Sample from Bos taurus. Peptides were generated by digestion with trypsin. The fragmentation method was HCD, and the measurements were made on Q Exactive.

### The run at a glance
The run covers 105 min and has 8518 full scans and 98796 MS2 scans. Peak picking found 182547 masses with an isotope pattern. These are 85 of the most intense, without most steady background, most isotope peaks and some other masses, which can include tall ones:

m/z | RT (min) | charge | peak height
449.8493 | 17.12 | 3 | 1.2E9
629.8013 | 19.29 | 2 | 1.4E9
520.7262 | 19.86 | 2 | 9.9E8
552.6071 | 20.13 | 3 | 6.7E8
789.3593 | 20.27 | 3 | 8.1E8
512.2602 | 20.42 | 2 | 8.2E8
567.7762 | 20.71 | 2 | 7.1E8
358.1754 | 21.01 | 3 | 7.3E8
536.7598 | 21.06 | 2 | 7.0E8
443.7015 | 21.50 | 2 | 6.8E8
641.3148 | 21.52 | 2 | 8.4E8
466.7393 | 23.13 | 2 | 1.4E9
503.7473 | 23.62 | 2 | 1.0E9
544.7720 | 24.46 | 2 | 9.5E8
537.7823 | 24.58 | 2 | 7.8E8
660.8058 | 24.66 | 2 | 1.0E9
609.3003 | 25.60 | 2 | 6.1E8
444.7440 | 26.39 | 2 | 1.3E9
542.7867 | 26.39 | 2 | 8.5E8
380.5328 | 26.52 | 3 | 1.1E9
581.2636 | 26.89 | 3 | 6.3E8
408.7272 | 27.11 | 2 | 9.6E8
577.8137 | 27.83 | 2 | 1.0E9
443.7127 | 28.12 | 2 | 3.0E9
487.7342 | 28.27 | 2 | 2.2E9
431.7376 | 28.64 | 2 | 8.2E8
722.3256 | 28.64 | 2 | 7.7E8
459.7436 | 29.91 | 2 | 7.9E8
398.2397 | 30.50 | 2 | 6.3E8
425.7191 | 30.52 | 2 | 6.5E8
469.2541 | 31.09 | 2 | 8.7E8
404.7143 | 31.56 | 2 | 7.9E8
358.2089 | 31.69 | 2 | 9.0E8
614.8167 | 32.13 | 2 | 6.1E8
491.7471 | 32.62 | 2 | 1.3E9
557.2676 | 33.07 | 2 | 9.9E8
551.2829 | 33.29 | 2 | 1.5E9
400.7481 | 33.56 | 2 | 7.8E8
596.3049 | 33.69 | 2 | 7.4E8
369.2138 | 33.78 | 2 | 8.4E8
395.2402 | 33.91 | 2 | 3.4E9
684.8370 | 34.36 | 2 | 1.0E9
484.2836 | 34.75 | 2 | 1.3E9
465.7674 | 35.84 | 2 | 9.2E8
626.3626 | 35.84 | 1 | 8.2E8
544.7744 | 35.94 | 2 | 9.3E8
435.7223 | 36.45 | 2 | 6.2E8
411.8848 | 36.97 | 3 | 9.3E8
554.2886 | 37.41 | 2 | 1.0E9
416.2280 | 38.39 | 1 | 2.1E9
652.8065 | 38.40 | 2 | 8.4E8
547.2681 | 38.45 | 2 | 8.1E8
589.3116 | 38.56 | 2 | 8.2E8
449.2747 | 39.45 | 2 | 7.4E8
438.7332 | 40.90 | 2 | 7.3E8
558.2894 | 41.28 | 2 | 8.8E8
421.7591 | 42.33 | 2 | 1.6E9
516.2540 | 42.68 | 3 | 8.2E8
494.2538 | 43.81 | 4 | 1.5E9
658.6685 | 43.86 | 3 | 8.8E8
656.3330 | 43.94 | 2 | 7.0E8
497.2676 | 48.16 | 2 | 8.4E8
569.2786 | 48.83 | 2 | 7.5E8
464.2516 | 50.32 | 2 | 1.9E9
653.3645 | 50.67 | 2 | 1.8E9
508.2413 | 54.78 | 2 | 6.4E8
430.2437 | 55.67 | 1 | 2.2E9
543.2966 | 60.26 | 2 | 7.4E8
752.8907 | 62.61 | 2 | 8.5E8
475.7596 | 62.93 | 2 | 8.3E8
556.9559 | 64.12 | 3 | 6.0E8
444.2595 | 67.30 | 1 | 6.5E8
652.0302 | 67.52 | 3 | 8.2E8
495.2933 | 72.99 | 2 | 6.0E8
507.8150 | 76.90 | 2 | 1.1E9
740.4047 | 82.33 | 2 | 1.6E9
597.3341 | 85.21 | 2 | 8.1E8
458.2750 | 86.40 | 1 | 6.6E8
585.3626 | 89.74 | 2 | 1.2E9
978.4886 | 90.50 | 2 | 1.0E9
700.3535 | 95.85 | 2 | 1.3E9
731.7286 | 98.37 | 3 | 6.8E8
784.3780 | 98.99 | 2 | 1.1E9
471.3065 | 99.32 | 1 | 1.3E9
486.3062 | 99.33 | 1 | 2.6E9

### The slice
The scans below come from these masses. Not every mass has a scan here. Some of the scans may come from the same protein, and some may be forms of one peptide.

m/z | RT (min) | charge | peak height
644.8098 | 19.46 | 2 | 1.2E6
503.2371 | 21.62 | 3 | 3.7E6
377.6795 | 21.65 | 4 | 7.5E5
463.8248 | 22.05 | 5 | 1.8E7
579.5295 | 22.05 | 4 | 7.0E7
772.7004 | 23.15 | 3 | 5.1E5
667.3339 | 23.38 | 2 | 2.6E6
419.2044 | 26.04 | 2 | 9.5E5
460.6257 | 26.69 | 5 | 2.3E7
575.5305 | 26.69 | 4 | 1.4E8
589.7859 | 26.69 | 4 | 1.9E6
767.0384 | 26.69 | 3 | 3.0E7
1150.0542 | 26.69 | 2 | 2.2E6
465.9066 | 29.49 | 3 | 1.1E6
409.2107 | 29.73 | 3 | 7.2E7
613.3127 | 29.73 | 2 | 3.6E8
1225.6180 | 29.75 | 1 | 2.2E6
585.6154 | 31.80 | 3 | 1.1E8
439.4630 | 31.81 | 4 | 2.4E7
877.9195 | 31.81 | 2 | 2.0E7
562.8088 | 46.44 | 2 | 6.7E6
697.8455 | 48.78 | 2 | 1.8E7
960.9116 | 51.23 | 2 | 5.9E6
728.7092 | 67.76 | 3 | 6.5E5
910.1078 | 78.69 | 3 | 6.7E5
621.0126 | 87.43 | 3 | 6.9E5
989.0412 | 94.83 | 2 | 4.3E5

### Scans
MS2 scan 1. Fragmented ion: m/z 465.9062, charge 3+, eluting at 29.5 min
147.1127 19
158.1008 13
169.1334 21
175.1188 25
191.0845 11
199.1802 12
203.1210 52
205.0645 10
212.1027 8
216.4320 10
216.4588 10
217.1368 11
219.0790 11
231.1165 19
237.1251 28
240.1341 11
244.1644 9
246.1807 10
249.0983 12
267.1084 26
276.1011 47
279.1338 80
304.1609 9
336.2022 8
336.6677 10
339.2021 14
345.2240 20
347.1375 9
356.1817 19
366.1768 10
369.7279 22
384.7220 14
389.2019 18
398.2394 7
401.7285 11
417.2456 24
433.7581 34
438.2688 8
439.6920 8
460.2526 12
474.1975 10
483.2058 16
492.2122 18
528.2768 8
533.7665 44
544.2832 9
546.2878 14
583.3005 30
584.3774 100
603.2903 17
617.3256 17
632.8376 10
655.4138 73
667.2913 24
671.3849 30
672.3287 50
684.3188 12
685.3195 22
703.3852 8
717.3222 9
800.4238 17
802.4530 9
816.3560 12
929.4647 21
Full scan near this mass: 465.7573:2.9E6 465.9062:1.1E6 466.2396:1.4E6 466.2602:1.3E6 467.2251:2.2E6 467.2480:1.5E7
Assignments: y1 at 175.12, y3 at 345.22, y4 at 460.25, y6 at 672.33, y6 2+ at 336.67, y7 at 800.42, y8 at 929.46, y9 2+ at 533.77, y9 3+ at 356.18, y10 2+ at 583.30, y10 3+ at 389.20, y11 2+ at 632.84, b2 at 231.12, y5-H2O 2+ at 279.13, a2 at 203.12, int(VVH) at 336.20, int(VHE) at 366.18
Best candidate: MVVHEKPDDLGR, secure, 99%

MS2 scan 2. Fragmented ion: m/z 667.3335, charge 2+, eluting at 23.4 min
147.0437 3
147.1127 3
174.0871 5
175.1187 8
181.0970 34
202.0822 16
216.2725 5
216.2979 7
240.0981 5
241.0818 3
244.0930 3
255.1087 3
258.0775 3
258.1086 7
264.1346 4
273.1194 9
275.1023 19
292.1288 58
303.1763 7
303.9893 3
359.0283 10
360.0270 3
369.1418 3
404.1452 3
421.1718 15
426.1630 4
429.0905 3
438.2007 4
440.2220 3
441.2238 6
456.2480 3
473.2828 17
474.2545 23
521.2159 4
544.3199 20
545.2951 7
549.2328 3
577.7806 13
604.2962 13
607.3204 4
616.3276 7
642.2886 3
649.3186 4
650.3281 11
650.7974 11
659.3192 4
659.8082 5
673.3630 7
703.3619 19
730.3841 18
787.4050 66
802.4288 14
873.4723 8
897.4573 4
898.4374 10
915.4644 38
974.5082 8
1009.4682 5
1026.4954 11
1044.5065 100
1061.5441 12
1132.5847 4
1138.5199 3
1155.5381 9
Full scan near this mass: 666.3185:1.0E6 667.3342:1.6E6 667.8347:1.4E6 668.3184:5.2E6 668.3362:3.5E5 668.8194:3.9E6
Assignments: y1 at 147.11, y4 at 474.25, y5 at 545.30, y6 at 616.33, y7 at 703.36, y8 at 802.43, y9 at 873.47, y10 at 974.51, y11 at 1061.54, y12 at 1132.58, b2 at 202.08, b3 at 273.12, y4-H2O at 456.25, y11-NH3 at 1044.51, b3-H2O at 255.11, a2 at 174.09
Best candidate: NSASTAVSAAPTEK, secure, 99%
Further peaks fit a co-eluting peptide: YQEQGGEAGLQR [z=2] - y1 at 175.12, b2 at 292.13, y2 at 303.18, b3 at 421.17, y4 at 473.28, y5 at 544.32, b4 at 549.23, y6 at 673.36, y7 at 730.38, y8 at 787.41, y9 at 915.46

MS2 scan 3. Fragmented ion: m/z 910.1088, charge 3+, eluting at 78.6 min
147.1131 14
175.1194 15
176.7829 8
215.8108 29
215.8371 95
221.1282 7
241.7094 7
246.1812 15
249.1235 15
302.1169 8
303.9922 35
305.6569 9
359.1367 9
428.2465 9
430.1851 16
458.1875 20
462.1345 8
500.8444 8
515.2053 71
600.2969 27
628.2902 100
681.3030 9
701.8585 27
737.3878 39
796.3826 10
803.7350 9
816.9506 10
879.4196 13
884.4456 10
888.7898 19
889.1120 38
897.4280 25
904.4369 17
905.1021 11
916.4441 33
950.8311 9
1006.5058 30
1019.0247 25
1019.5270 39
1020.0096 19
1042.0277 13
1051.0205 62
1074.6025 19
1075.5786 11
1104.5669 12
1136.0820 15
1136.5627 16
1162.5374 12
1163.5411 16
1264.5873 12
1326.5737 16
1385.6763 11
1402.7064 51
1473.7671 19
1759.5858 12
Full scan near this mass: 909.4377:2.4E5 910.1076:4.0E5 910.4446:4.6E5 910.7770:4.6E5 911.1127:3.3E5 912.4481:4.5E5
Assignments: y1 at 147.11, y2 at 246.18, y8 at 1006.51, y12 at 1402.71, y12 2+ at 701.86, y13 at 1473.77, y13 2+ at 737.39, y17 2+ at 916.44, y20 2+ at 1051.02, y22 2+ at 1136.08, b3 at 458.19, b4 at 515.21, b5 at 628.29, b7 at 796.38, b8 at 897.43, b13 at 1326.57, y12-NH3 at 1385.68, y17-CH4SO 2+ at 884.45, y20-H2O 2+ at 1042.03, b8-H2O at 879.42, a3 at 430.19, a5 at 600.30, precursor-NH3 3+ at 904.44, int(PGM(ox)) at 302.12, int(PGM(ox)G) at 359.14
Best candidate: (ac)-MFHGIPATPGM(ox)GAPGNKPELYEEVK, probable, 90%

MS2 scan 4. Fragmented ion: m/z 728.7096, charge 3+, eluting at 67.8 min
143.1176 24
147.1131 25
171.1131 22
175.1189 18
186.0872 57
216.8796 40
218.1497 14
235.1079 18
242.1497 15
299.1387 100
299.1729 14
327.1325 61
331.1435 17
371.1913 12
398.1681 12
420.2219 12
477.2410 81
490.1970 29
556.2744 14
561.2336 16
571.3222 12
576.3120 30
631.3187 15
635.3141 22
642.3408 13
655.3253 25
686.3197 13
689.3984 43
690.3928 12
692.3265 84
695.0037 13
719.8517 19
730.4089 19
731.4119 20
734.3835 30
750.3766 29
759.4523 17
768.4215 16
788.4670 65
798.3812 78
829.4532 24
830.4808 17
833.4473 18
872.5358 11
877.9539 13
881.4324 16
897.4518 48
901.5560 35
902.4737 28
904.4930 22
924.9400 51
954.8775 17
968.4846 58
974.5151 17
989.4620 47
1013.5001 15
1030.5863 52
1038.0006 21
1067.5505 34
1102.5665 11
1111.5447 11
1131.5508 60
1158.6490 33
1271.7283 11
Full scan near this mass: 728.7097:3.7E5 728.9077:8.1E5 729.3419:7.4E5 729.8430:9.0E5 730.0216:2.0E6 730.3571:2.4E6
Assignments: y1 at 147.11, y2 at 218.15, y5 at 631.32, y8 at 902.47, y12 2+ at 642.34, y16 2+ at 877.95, b2 at 171.11, b3 at 331.14, y9-NH3 at 1013.50, y14-NH3 2+ at 719.85, a2 at 143.12
Best candidate: AVC(cam)VLK(cm)GDGPVQGTIHFEAK, outside chance, 35%

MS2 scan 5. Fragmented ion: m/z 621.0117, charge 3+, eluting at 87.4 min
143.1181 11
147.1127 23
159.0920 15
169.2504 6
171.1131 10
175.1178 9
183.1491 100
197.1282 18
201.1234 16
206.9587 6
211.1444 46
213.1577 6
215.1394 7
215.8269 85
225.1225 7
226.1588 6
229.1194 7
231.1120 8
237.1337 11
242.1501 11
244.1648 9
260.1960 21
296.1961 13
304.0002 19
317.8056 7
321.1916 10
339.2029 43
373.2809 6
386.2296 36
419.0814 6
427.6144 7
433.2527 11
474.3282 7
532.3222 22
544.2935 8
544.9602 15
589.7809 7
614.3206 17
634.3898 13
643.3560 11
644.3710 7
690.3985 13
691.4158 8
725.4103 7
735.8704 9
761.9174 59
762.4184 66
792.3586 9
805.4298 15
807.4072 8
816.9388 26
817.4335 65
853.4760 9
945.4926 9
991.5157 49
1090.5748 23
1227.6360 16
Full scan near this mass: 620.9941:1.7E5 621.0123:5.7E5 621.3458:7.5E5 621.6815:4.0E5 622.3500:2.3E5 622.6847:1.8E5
Assignments: y1 at 147.11, y2 at 260.20, y3 at 373.28, y4 at 474.33, y6 at 690.40, y7 at 805.43, y8 at 991.52, y9 at 1090.57, y10 at 1227.64, y10 2+ at 614.32, y13 2+ at 761.92, b2 at 211.14, b3 at 339.20, b6 at 634.39, b7 2+ at 386.23, y14-H2O 2+ at 816.94, y14-NH3 2+ at 817.43, b3-H2O at 321.19, b13-H2O 2+ at 735.87, a2 at 183.15, int(PV) at 197.13, int(TL) at 215.14, int(VH) at 237.13, int(LQ) at 242.15, int(PVV) at 296.20, int(PVVH) at 433.25, int(PVVHV) at 532.32, imm(W) at 159.09, y13 2+ 13C at 762.42
Best candidate: PLQPVVHVWDSETLLK, secure, 99%

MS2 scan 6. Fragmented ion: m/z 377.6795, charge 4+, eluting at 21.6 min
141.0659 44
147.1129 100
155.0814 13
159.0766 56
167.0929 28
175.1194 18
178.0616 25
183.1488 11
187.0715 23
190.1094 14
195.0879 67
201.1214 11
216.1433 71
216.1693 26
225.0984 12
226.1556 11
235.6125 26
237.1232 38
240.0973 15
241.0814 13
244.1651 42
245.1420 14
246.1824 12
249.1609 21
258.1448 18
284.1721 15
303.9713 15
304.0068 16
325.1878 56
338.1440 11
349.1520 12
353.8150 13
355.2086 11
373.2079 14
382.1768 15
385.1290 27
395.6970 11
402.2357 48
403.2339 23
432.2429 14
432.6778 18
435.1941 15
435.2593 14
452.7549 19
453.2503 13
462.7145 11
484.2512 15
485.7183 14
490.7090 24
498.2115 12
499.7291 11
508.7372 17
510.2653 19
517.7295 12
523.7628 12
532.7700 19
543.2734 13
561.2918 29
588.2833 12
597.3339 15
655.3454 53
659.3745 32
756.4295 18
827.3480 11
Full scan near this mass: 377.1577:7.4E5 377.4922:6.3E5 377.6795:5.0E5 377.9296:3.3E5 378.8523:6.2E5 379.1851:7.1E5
Assignments: y1 at 147.11, y2 at 284.17, y3 at 355.21, y4 at 484.25, y5 at 597.33, y8 2+ at 452.75, y9 2+ at 532.77, b2 at 187.07, y9-H2O 2+ at 523.76, y10-NH3 2+ at 588.28, a2 at 159.08, int(EAH) at 338.14
Best candidate: GEEQC(cam)GHLIEAHK, secure, 99%

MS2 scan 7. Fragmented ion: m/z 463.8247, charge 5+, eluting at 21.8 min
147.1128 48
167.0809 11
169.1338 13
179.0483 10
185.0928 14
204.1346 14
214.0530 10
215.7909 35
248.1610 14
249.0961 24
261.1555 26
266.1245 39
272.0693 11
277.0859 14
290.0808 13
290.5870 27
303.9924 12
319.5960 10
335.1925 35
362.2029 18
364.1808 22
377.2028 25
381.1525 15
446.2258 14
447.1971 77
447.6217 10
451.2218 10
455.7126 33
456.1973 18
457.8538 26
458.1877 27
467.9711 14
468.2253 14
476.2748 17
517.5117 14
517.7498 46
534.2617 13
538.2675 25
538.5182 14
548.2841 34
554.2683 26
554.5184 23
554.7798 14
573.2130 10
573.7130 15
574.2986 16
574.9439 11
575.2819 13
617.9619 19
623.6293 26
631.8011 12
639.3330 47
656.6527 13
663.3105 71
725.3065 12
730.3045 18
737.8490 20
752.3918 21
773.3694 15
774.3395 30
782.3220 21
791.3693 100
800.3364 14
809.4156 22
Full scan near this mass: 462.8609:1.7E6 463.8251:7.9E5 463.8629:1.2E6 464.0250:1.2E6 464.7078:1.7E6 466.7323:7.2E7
Assignments: y1 at 147.11, y2 at 248.16, y3 at 335.19, y10 2+ at 517.75, y12 2+ at 631.80, y14 2+ at 737.85, y17 3+ at 623.63, y18 3+ at 656.65, b16 3+ at 574.94, b17 3+ at 617.96, y4-H2O at 446.23, b2-CH4SO at 185.09, b16 3+ 13C at 575.28
Best candidate: TM(ox)VVHEKPDDLGRGGNEESTK, secure, 99%

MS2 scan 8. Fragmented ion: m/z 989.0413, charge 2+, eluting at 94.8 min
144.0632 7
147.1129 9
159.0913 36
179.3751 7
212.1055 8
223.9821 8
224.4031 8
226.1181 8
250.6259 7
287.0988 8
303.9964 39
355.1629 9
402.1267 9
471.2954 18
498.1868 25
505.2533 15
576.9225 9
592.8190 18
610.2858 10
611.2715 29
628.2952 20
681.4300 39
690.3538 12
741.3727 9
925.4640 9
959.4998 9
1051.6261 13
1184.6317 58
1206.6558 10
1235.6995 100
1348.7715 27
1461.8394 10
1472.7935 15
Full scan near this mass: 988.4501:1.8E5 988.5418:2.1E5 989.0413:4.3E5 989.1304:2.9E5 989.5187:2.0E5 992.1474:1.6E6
Assignments: y1 at 147.11, y4 at 471.30, y6 at 681.43, y10 at 1051.63, y12 at 1235.70, y13 at 1348.77, b3 at 287.10, b4 at 402.13, b6 at 628.30, b7 at 741.37, b9 at 925.46, b5-NH3 at 498.19, b6-H2O at 610.29, b6-NH3 at 611.27, int(PQ) at 226.12
Best candidate: DNGDLILPSPSSVPLPQVK at M+1, secure, 99%

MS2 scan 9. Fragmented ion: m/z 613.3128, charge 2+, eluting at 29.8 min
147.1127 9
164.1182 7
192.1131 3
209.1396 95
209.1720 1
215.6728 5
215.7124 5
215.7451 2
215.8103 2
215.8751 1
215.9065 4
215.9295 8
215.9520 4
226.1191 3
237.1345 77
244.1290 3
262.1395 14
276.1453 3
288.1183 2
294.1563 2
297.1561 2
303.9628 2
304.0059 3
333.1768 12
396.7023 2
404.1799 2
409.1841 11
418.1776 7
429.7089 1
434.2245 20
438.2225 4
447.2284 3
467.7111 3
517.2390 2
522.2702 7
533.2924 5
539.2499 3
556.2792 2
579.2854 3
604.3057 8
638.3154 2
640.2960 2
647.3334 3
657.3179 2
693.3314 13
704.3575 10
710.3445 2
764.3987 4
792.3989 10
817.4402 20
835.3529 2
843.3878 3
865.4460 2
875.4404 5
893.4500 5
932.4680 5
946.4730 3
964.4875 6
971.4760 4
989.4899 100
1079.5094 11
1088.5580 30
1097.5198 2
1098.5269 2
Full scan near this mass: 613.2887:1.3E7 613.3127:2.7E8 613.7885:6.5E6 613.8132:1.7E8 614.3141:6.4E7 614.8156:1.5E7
Assignments: y1 at 147.11, y2 at 262.14, y3 at 333.18, y4 at 434.22, y5 at 533.29, y6 at 647.33, y7 at 704.36, y8 at 817.44, y9 at 932.47, y10 at 989.49, y11 at 1088.56, b2 at 237.13, b3 at 294.16, b4 at 409.18, b5 at 522.27, b6 at 579.29, b7 at 693.33, b8 at 792.40, b8 2+ at 396.70, b9 at 893.45, b9 2+ at 447.23, b10 at 964.49, b11 at 1079.51, y2-H2O at 244.13, y10-H2O at 971.48, b3-H2O at 276.15, b9-H2O at 875.44, b9-H2O 2+ at 438.22, b10-H2O at 946.47, a2 at 209.14, precursor-H2O 2+ at 604.31, int(TAD) at 288.12
Best candidate: HVGDLGNVTADK, secure, 99%

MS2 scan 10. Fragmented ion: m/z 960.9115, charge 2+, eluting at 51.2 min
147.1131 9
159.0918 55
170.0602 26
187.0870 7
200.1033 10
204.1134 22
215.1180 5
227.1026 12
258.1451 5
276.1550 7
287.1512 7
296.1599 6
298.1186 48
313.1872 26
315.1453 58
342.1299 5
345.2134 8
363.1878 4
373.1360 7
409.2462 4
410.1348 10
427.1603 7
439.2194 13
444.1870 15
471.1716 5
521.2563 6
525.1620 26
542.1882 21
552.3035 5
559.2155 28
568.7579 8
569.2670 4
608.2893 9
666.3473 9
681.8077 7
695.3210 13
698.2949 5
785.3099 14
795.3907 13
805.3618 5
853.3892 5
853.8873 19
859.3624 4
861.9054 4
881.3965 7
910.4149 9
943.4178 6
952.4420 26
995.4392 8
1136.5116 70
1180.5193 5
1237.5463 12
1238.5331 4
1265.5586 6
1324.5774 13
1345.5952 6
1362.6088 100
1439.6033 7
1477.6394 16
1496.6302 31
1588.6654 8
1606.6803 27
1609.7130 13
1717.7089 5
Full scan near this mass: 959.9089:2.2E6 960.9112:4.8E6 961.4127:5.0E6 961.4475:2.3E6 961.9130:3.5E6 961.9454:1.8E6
Assignments: y1 at 147.11, y2 at 276.16, y3 at 439.22, y4 at 552.30, y5 at 666.35, y6 at 795.39, y7 at 910.41, y9 at 1136.51, y9 2+ at 568.76, y10 at 1265.56, y11 at 1362.61, y11 2+ at 681.81, y12 at 1477.64, y13 at 1606.68, b2 at 315.15, b3 at 444.19, b4 at 559.22, b6 at 785.31, y2-H2O at 258.15, y13-H2O at 1588.67, y14-NH3 at 1717.71, y14-NH3 2+ at 859.36, b2-NH3 at 298.12, b3-NH3 at 427.16, b4-NH3 at 542.19, a2 at 287.15, int(PE) at 227.10, int(EDP) at 342.13, int(QED) at 373.14, int(EDPE) at 471.17, imm(W) at 159.09
Best candidate: WQEDPEPEDENLYEK, secure, 99%
Further peaks fit a co-eluting peptide: QALLGDSGGQNWSSGTTDK [z=2] - b2 at 200.10, b3 at 313.19, y3 at 363.19, y5 at 521.26, y6 at 608.29, y7 at 695.32, y8 at 881.40, y9 at 995.44, y11 at 1180.52, y12 at 1237.55, y13 at 1324.58, y14 at 1439.60, y15 at 1496.63, y16 at 1609.71

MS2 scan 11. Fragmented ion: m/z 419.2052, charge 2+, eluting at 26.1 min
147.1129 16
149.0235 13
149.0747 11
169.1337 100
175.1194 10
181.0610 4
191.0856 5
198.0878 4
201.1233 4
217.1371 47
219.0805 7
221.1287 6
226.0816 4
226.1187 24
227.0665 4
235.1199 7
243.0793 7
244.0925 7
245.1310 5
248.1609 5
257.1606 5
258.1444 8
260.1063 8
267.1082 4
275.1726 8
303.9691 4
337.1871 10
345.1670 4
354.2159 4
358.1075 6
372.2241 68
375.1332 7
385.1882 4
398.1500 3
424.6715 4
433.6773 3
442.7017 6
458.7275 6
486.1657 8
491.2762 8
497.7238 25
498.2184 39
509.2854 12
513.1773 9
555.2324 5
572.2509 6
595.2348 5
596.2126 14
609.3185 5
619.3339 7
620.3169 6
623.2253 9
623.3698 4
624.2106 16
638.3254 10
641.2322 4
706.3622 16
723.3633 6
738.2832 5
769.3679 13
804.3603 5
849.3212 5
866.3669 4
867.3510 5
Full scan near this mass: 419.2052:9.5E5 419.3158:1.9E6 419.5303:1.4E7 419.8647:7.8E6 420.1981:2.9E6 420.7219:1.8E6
Assignments: y1 at 147.11, y2 at 248.16, y5 at 619.33, y6 at 706.36, b2 at 219.08, a2 at 191.09
Best candidate: MSLEETK, probable, 90%
Further peaks fit a co-eluting peptide: LMQDMEHPQK [z=3] - b2 at 245.13, y2 at 275.17, y3 at 372.22, y4 at 509.29, y5 at 638.33, y6 at 769.37

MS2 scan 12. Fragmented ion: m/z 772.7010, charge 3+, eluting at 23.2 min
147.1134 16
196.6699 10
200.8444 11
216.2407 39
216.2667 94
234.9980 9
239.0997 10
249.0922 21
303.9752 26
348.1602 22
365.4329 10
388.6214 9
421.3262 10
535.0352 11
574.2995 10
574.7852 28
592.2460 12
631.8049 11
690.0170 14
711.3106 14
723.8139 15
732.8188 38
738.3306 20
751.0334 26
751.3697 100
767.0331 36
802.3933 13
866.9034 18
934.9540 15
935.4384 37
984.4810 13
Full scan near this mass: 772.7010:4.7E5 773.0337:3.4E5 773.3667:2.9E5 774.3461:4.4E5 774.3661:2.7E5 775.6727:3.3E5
Assignments: y1 at 147.11, y11 2+ at 574.79, y14 2+ at 738.33, y15 2+ at 802.39, y16 2+ at 866.90, y17 2+ at 935.44, b2 at 249.09, b3 at 348.16, precursor-CH4SO 3+ at 751.37, precursor-NH3 3+ at 767.03
Best candidate: TM(ox)VVHEKPDDLGRGGN(deam)EESTK, favoured, 70%

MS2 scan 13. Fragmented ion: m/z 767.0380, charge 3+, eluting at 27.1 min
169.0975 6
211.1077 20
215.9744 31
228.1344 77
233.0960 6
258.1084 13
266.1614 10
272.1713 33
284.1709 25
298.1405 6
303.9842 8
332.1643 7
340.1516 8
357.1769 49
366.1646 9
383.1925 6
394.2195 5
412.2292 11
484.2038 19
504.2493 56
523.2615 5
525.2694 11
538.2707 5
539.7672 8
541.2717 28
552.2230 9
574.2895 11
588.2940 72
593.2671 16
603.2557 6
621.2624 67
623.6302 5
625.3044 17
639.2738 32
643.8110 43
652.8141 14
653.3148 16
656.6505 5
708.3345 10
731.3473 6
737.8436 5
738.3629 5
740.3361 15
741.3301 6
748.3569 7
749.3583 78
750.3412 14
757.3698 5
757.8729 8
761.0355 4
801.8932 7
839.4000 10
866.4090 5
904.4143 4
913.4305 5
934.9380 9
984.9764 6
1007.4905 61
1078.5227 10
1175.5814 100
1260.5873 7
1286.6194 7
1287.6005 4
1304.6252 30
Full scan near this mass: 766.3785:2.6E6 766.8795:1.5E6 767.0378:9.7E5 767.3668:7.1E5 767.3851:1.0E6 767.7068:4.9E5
Assignments: y11 2+ at 574.29, y14 2+ at 737.84, y15 2+ at 801.89, y16 2+ at 866.41, y17 2+ at 934.94, y18 3+ at 656.65, b2 at 233.10, b3 at 332.16, b12-H2O at 1304.63, b12-H2O 2+ at 652.81, b12-NH3 2+ at 653.31, precursor-H2O 3+ at 761.04
Best candidate: TMVVHEKPDDLGRGGNEESTK, probable, 90%

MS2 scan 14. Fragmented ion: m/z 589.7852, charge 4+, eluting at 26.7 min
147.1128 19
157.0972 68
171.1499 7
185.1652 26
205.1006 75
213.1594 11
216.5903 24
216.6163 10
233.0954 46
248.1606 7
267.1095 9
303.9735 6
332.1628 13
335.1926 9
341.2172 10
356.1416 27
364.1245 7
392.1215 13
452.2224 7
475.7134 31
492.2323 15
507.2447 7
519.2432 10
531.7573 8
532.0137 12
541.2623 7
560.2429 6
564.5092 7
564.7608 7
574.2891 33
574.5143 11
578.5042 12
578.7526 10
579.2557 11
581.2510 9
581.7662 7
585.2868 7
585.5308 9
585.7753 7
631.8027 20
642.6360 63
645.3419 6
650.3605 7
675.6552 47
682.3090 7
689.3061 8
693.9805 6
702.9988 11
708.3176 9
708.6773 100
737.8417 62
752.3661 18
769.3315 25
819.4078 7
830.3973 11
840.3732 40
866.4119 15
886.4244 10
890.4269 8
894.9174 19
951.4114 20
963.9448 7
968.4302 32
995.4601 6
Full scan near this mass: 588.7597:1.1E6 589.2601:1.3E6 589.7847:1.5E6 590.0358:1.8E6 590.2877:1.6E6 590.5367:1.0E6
Against scan 13, the neutral mass is about 57.02 Da heavier. Recurring here: that scan's b2, b3, y11 2+ and y14 2+. Moved by the same mass, divided by the ion's charge: that scan's y15 2+ to 830.40, y16 2+ to 894.92, y18 3+ to 675.66.
Assignments: y1 at 147.11, y2 at 248.16, y3 at 335.19, y11 2+ at 574.29, y12 2+ at 631.80, y13 2+ at 689.31, y14 2+ at 737.84, y14 3+ at 492.23, y15 2+ at 830.40, y16 2+ at 894.92, y17 3+ at 642.64, y18 3+ at 675.66, y19 3+ at 708.68, y20 3+ at 752.37, b2 at 233.10, b3 at 332.16, a2 at 205.10, precursor-H2O 4+ at 585.29, precursor-NH3 4+ at 585.53, int(HE) at 267.11, int(HEK(cam)) at 452.22
Best candidate: TMVVHEK(cam)PDDLGRGGNEESTK, favoured, 80%; or TMVVH(cam)EKPDDLGRGGNEESTK, outside chance, 5%
The fragments leave the site open.

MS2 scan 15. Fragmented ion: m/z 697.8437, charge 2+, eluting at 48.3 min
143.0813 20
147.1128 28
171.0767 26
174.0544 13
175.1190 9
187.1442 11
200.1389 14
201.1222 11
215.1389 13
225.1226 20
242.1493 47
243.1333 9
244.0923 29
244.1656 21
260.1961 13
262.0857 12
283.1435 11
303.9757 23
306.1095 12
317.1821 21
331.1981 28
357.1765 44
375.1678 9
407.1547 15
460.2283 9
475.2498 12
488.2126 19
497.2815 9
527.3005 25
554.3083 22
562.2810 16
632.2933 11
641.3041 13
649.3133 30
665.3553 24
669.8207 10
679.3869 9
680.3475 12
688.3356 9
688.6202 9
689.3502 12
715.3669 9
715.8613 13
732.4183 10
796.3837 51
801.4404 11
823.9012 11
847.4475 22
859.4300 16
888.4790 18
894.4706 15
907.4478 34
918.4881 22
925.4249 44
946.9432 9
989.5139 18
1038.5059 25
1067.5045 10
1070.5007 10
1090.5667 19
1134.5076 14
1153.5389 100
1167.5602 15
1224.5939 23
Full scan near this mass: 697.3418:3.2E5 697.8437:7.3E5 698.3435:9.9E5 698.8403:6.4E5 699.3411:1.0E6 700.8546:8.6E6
Assignments: y1 at 147.11, y3 at 331.20, y5 at 475.25, y6 at 562.28, y7 at 649.31, y8 at 796.38, y9 at 925.42, y10 at 1038.51, y11 at 1153.54, y12 2+ at 641.30, b2 at 242.15, b3 at 357.18, y7-NH3 at 632.29, b2-NH3 at 225.12
Best candidate: LQDLEFSSGSPSK, secure, 99%

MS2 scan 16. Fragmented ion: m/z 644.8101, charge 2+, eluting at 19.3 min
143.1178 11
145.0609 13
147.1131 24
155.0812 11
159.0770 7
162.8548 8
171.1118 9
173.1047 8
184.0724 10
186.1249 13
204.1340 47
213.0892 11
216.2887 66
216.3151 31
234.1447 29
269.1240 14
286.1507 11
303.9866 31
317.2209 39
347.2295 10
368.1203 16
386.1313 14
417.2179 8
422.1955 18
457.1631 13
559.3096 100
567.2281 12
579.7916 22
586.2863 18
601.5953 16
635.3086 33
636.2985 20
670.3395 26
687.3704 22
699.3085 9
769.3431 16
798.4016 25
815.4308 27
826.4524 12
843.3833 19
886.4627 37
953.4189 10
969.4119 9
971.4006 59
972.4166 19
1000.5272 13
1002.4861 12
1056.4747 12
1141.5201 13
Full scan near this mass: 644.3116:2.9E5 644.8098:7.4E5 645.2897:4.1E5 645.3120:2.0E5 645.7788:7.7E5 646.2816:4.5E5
Assignments: y1 at 147.11, y2 at 234.14, y3 at 347.23, y5 at 559.31, y6 at 687.37, y7 at 815.43, y8 at 886.46, b2 at 145.06, y6-NH3 at 670.34, y7-NH3 at 798.40, b3-H2O at 184.07, b5-NH3 at 386.13, b6-NH3 at 457.16, precursor-NH3 2+ at 636.30
Best candidate: GSGSNAQQPDLSK, secure, 99%

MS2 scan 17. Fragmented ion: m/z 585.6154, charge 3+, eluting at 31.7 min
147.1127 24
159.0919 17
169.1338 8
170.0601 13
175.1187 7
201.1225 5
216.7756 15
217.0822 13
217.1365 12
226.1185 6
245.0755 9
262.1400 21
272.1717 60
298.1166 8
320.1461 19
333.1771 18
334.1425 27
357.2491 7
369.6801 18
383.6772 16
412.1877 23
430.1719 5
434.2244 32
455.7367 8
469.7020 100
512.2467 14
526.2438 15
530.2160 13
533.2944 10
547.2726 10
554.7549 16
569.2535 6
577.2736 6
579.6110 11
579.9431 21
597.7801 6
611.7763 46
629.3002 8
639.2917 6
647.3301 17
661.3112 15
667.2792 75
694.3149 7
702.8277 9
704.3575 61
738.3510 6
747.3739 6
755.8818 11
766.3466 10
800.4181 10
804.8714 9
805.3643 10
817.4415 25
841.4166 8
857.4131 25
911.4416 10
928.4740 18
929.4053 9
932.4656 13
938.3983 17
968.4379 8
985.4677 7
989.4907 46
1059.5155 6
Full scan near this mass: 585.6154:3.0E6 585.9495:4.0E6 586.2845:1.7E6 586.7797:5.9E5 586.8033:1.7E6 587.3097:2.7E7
Compared with scan 9, this peptide measures about 529.21 Da heavier. Recurring here: that scan's y3, y4, y5, y6, y7, y8, y9 and y10. Shifted by that mass, divided by the ion's charge: scan 9's b2 to 766.35 (b6 here), b4 to 938.40 (b8 here), b8 2+ to 661.31 (b12 2+ here).
Assignments: y1 at 147.11, y2 at 262.14, y3 at 333.18, y4 at 434.22, y5 at 533.29, y6 at 647.33, y7 at 704.36, y8 at 817.44, y9 at 932.47, y10 at 989.49, y14 2+ at 755.88, y15 3+ at 547.27, b2 at 245.08, b4 at 530.22, b5 at 667.28, b5 2+ at 334.14, b6 at 766.35, b6 2+ at 383.68, b7 2+ at 412.19, b8 at 938.40, b8 2+ at 469.70, b9 2+ at 526.24, b10 2+ at 554.75, b11 2+ at 611.78, b12 2+ at 661.31, b15 2+ at 804.87, y8-NH3 at 800.42, y14-NH3 2+ at 747.37, b7-H2O at 805.36, b13-H2O 2+ at 702.83, b14-H2O 2+ at 738.35, a2 at 217.08, precursor-H2O 3+ at 579.61, precursor-NH3 3+ at 579.94, int(VT) at 201.12
Best candidate: DEERHVGDLGNVTADK, secure, 99%

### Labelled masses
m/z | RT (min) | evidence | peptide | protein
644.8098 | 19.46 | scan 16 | GSGSNAQQPDLSK | NR3C1
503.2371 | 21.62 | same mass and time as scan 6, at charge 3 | GEEQC(cam)GHLIEAHK | COX17
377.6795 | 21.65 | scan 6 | GEEQC(cam)GHLIEAHK | COX17
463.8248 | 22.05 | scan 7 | TM(ox)VVHEKPDDLGRGGNEESTK | SOD1
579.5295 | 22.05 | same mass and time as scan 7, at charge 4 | TM(ox)VVHEKPDDLGRGGNEESTK | SOD1
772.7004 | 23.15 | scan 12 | TM(ox)VVHEKPDDLGRGGN(deam)EESTK (uncertain) | SOD1, if the peptide is right
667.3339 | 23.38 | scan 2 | NSASTAVSAAPTEK | NR3C1
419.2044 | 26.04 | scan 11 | MSLEETK | GPS2
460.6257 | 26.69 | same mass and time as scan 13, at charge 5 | TMVVHEKPDDLGRGGNEESTK | SOD1
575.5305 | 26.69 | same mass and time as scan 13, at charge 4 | TMVVHEKPDDLGRGGNEESTK | SOD1
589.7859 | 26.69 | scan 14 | TMVVHEK(cam)PDDLGRGGNEESTK (site uncertain) | SOD1
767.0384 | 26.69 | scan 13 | TMVVHEKPDDLGRGGNEESTK | SOD1
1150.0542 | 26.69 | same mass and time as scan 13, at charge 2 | TMVVHEKPDDLGRGGNEESTK | SOD1
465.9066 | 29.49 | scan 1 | MVVHEKPDDLGR | SOD1
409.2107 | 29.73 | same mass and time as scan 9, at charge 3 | HVGDLGNVTADK | SOD1
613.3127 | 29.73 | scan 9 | HVGDLGNVTADK | SOD1
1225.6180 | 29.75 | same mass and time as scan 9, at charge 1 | HVGDLGNVTADK | SOD1
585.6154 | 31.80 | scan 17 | DEERHVGDLGNVTADK | SOD1
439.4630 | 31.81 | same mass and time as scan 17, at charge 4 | DEERHVGDLGNVTADK | SOD1
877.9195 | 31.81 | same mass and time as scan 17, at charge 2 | DEERHVGDLGNVTADK | SOD1
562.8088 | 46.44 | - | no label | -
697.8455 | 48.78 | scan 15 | LQDLEFSSGSPSK | NR3C1
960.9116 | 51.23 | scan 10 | WQEDPEPEDENLYEK | NDUFB11
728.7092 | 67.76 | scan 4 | AVC(cam)VLK(cm)GDGPVQGTIHFEAK (only a guess) | SOD1, if the peptide is right
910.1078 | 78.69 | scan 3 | (ac)-MFHGIPATPGM(ox)GAPGNKPELYEEVK | VPS28
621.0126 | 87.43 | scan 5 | PLQPVVHVWDSETLLK | EML3
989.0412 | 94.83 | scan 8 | DNGDLILPSPSSVPLPQVK at M+1 | NR3C1

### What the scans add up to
- Scans 1, 7, 9, 13, 14 and 17: 4 peptides of Superoxide dismutase [Cu-Zn] (SOD1, P00442). These scans cover residues 75-90 and 115-135 of its 152 residues. Scans 4 and 12 may belong here too.
- Scans 2, 8, 15 and 16: 4 peptides of Glucocorticoid receptor (NR3C1, A0A3Q1M7I4). These scans cover residues 69-81, 142-155, 199-211 and 264-282 of its 782 residues.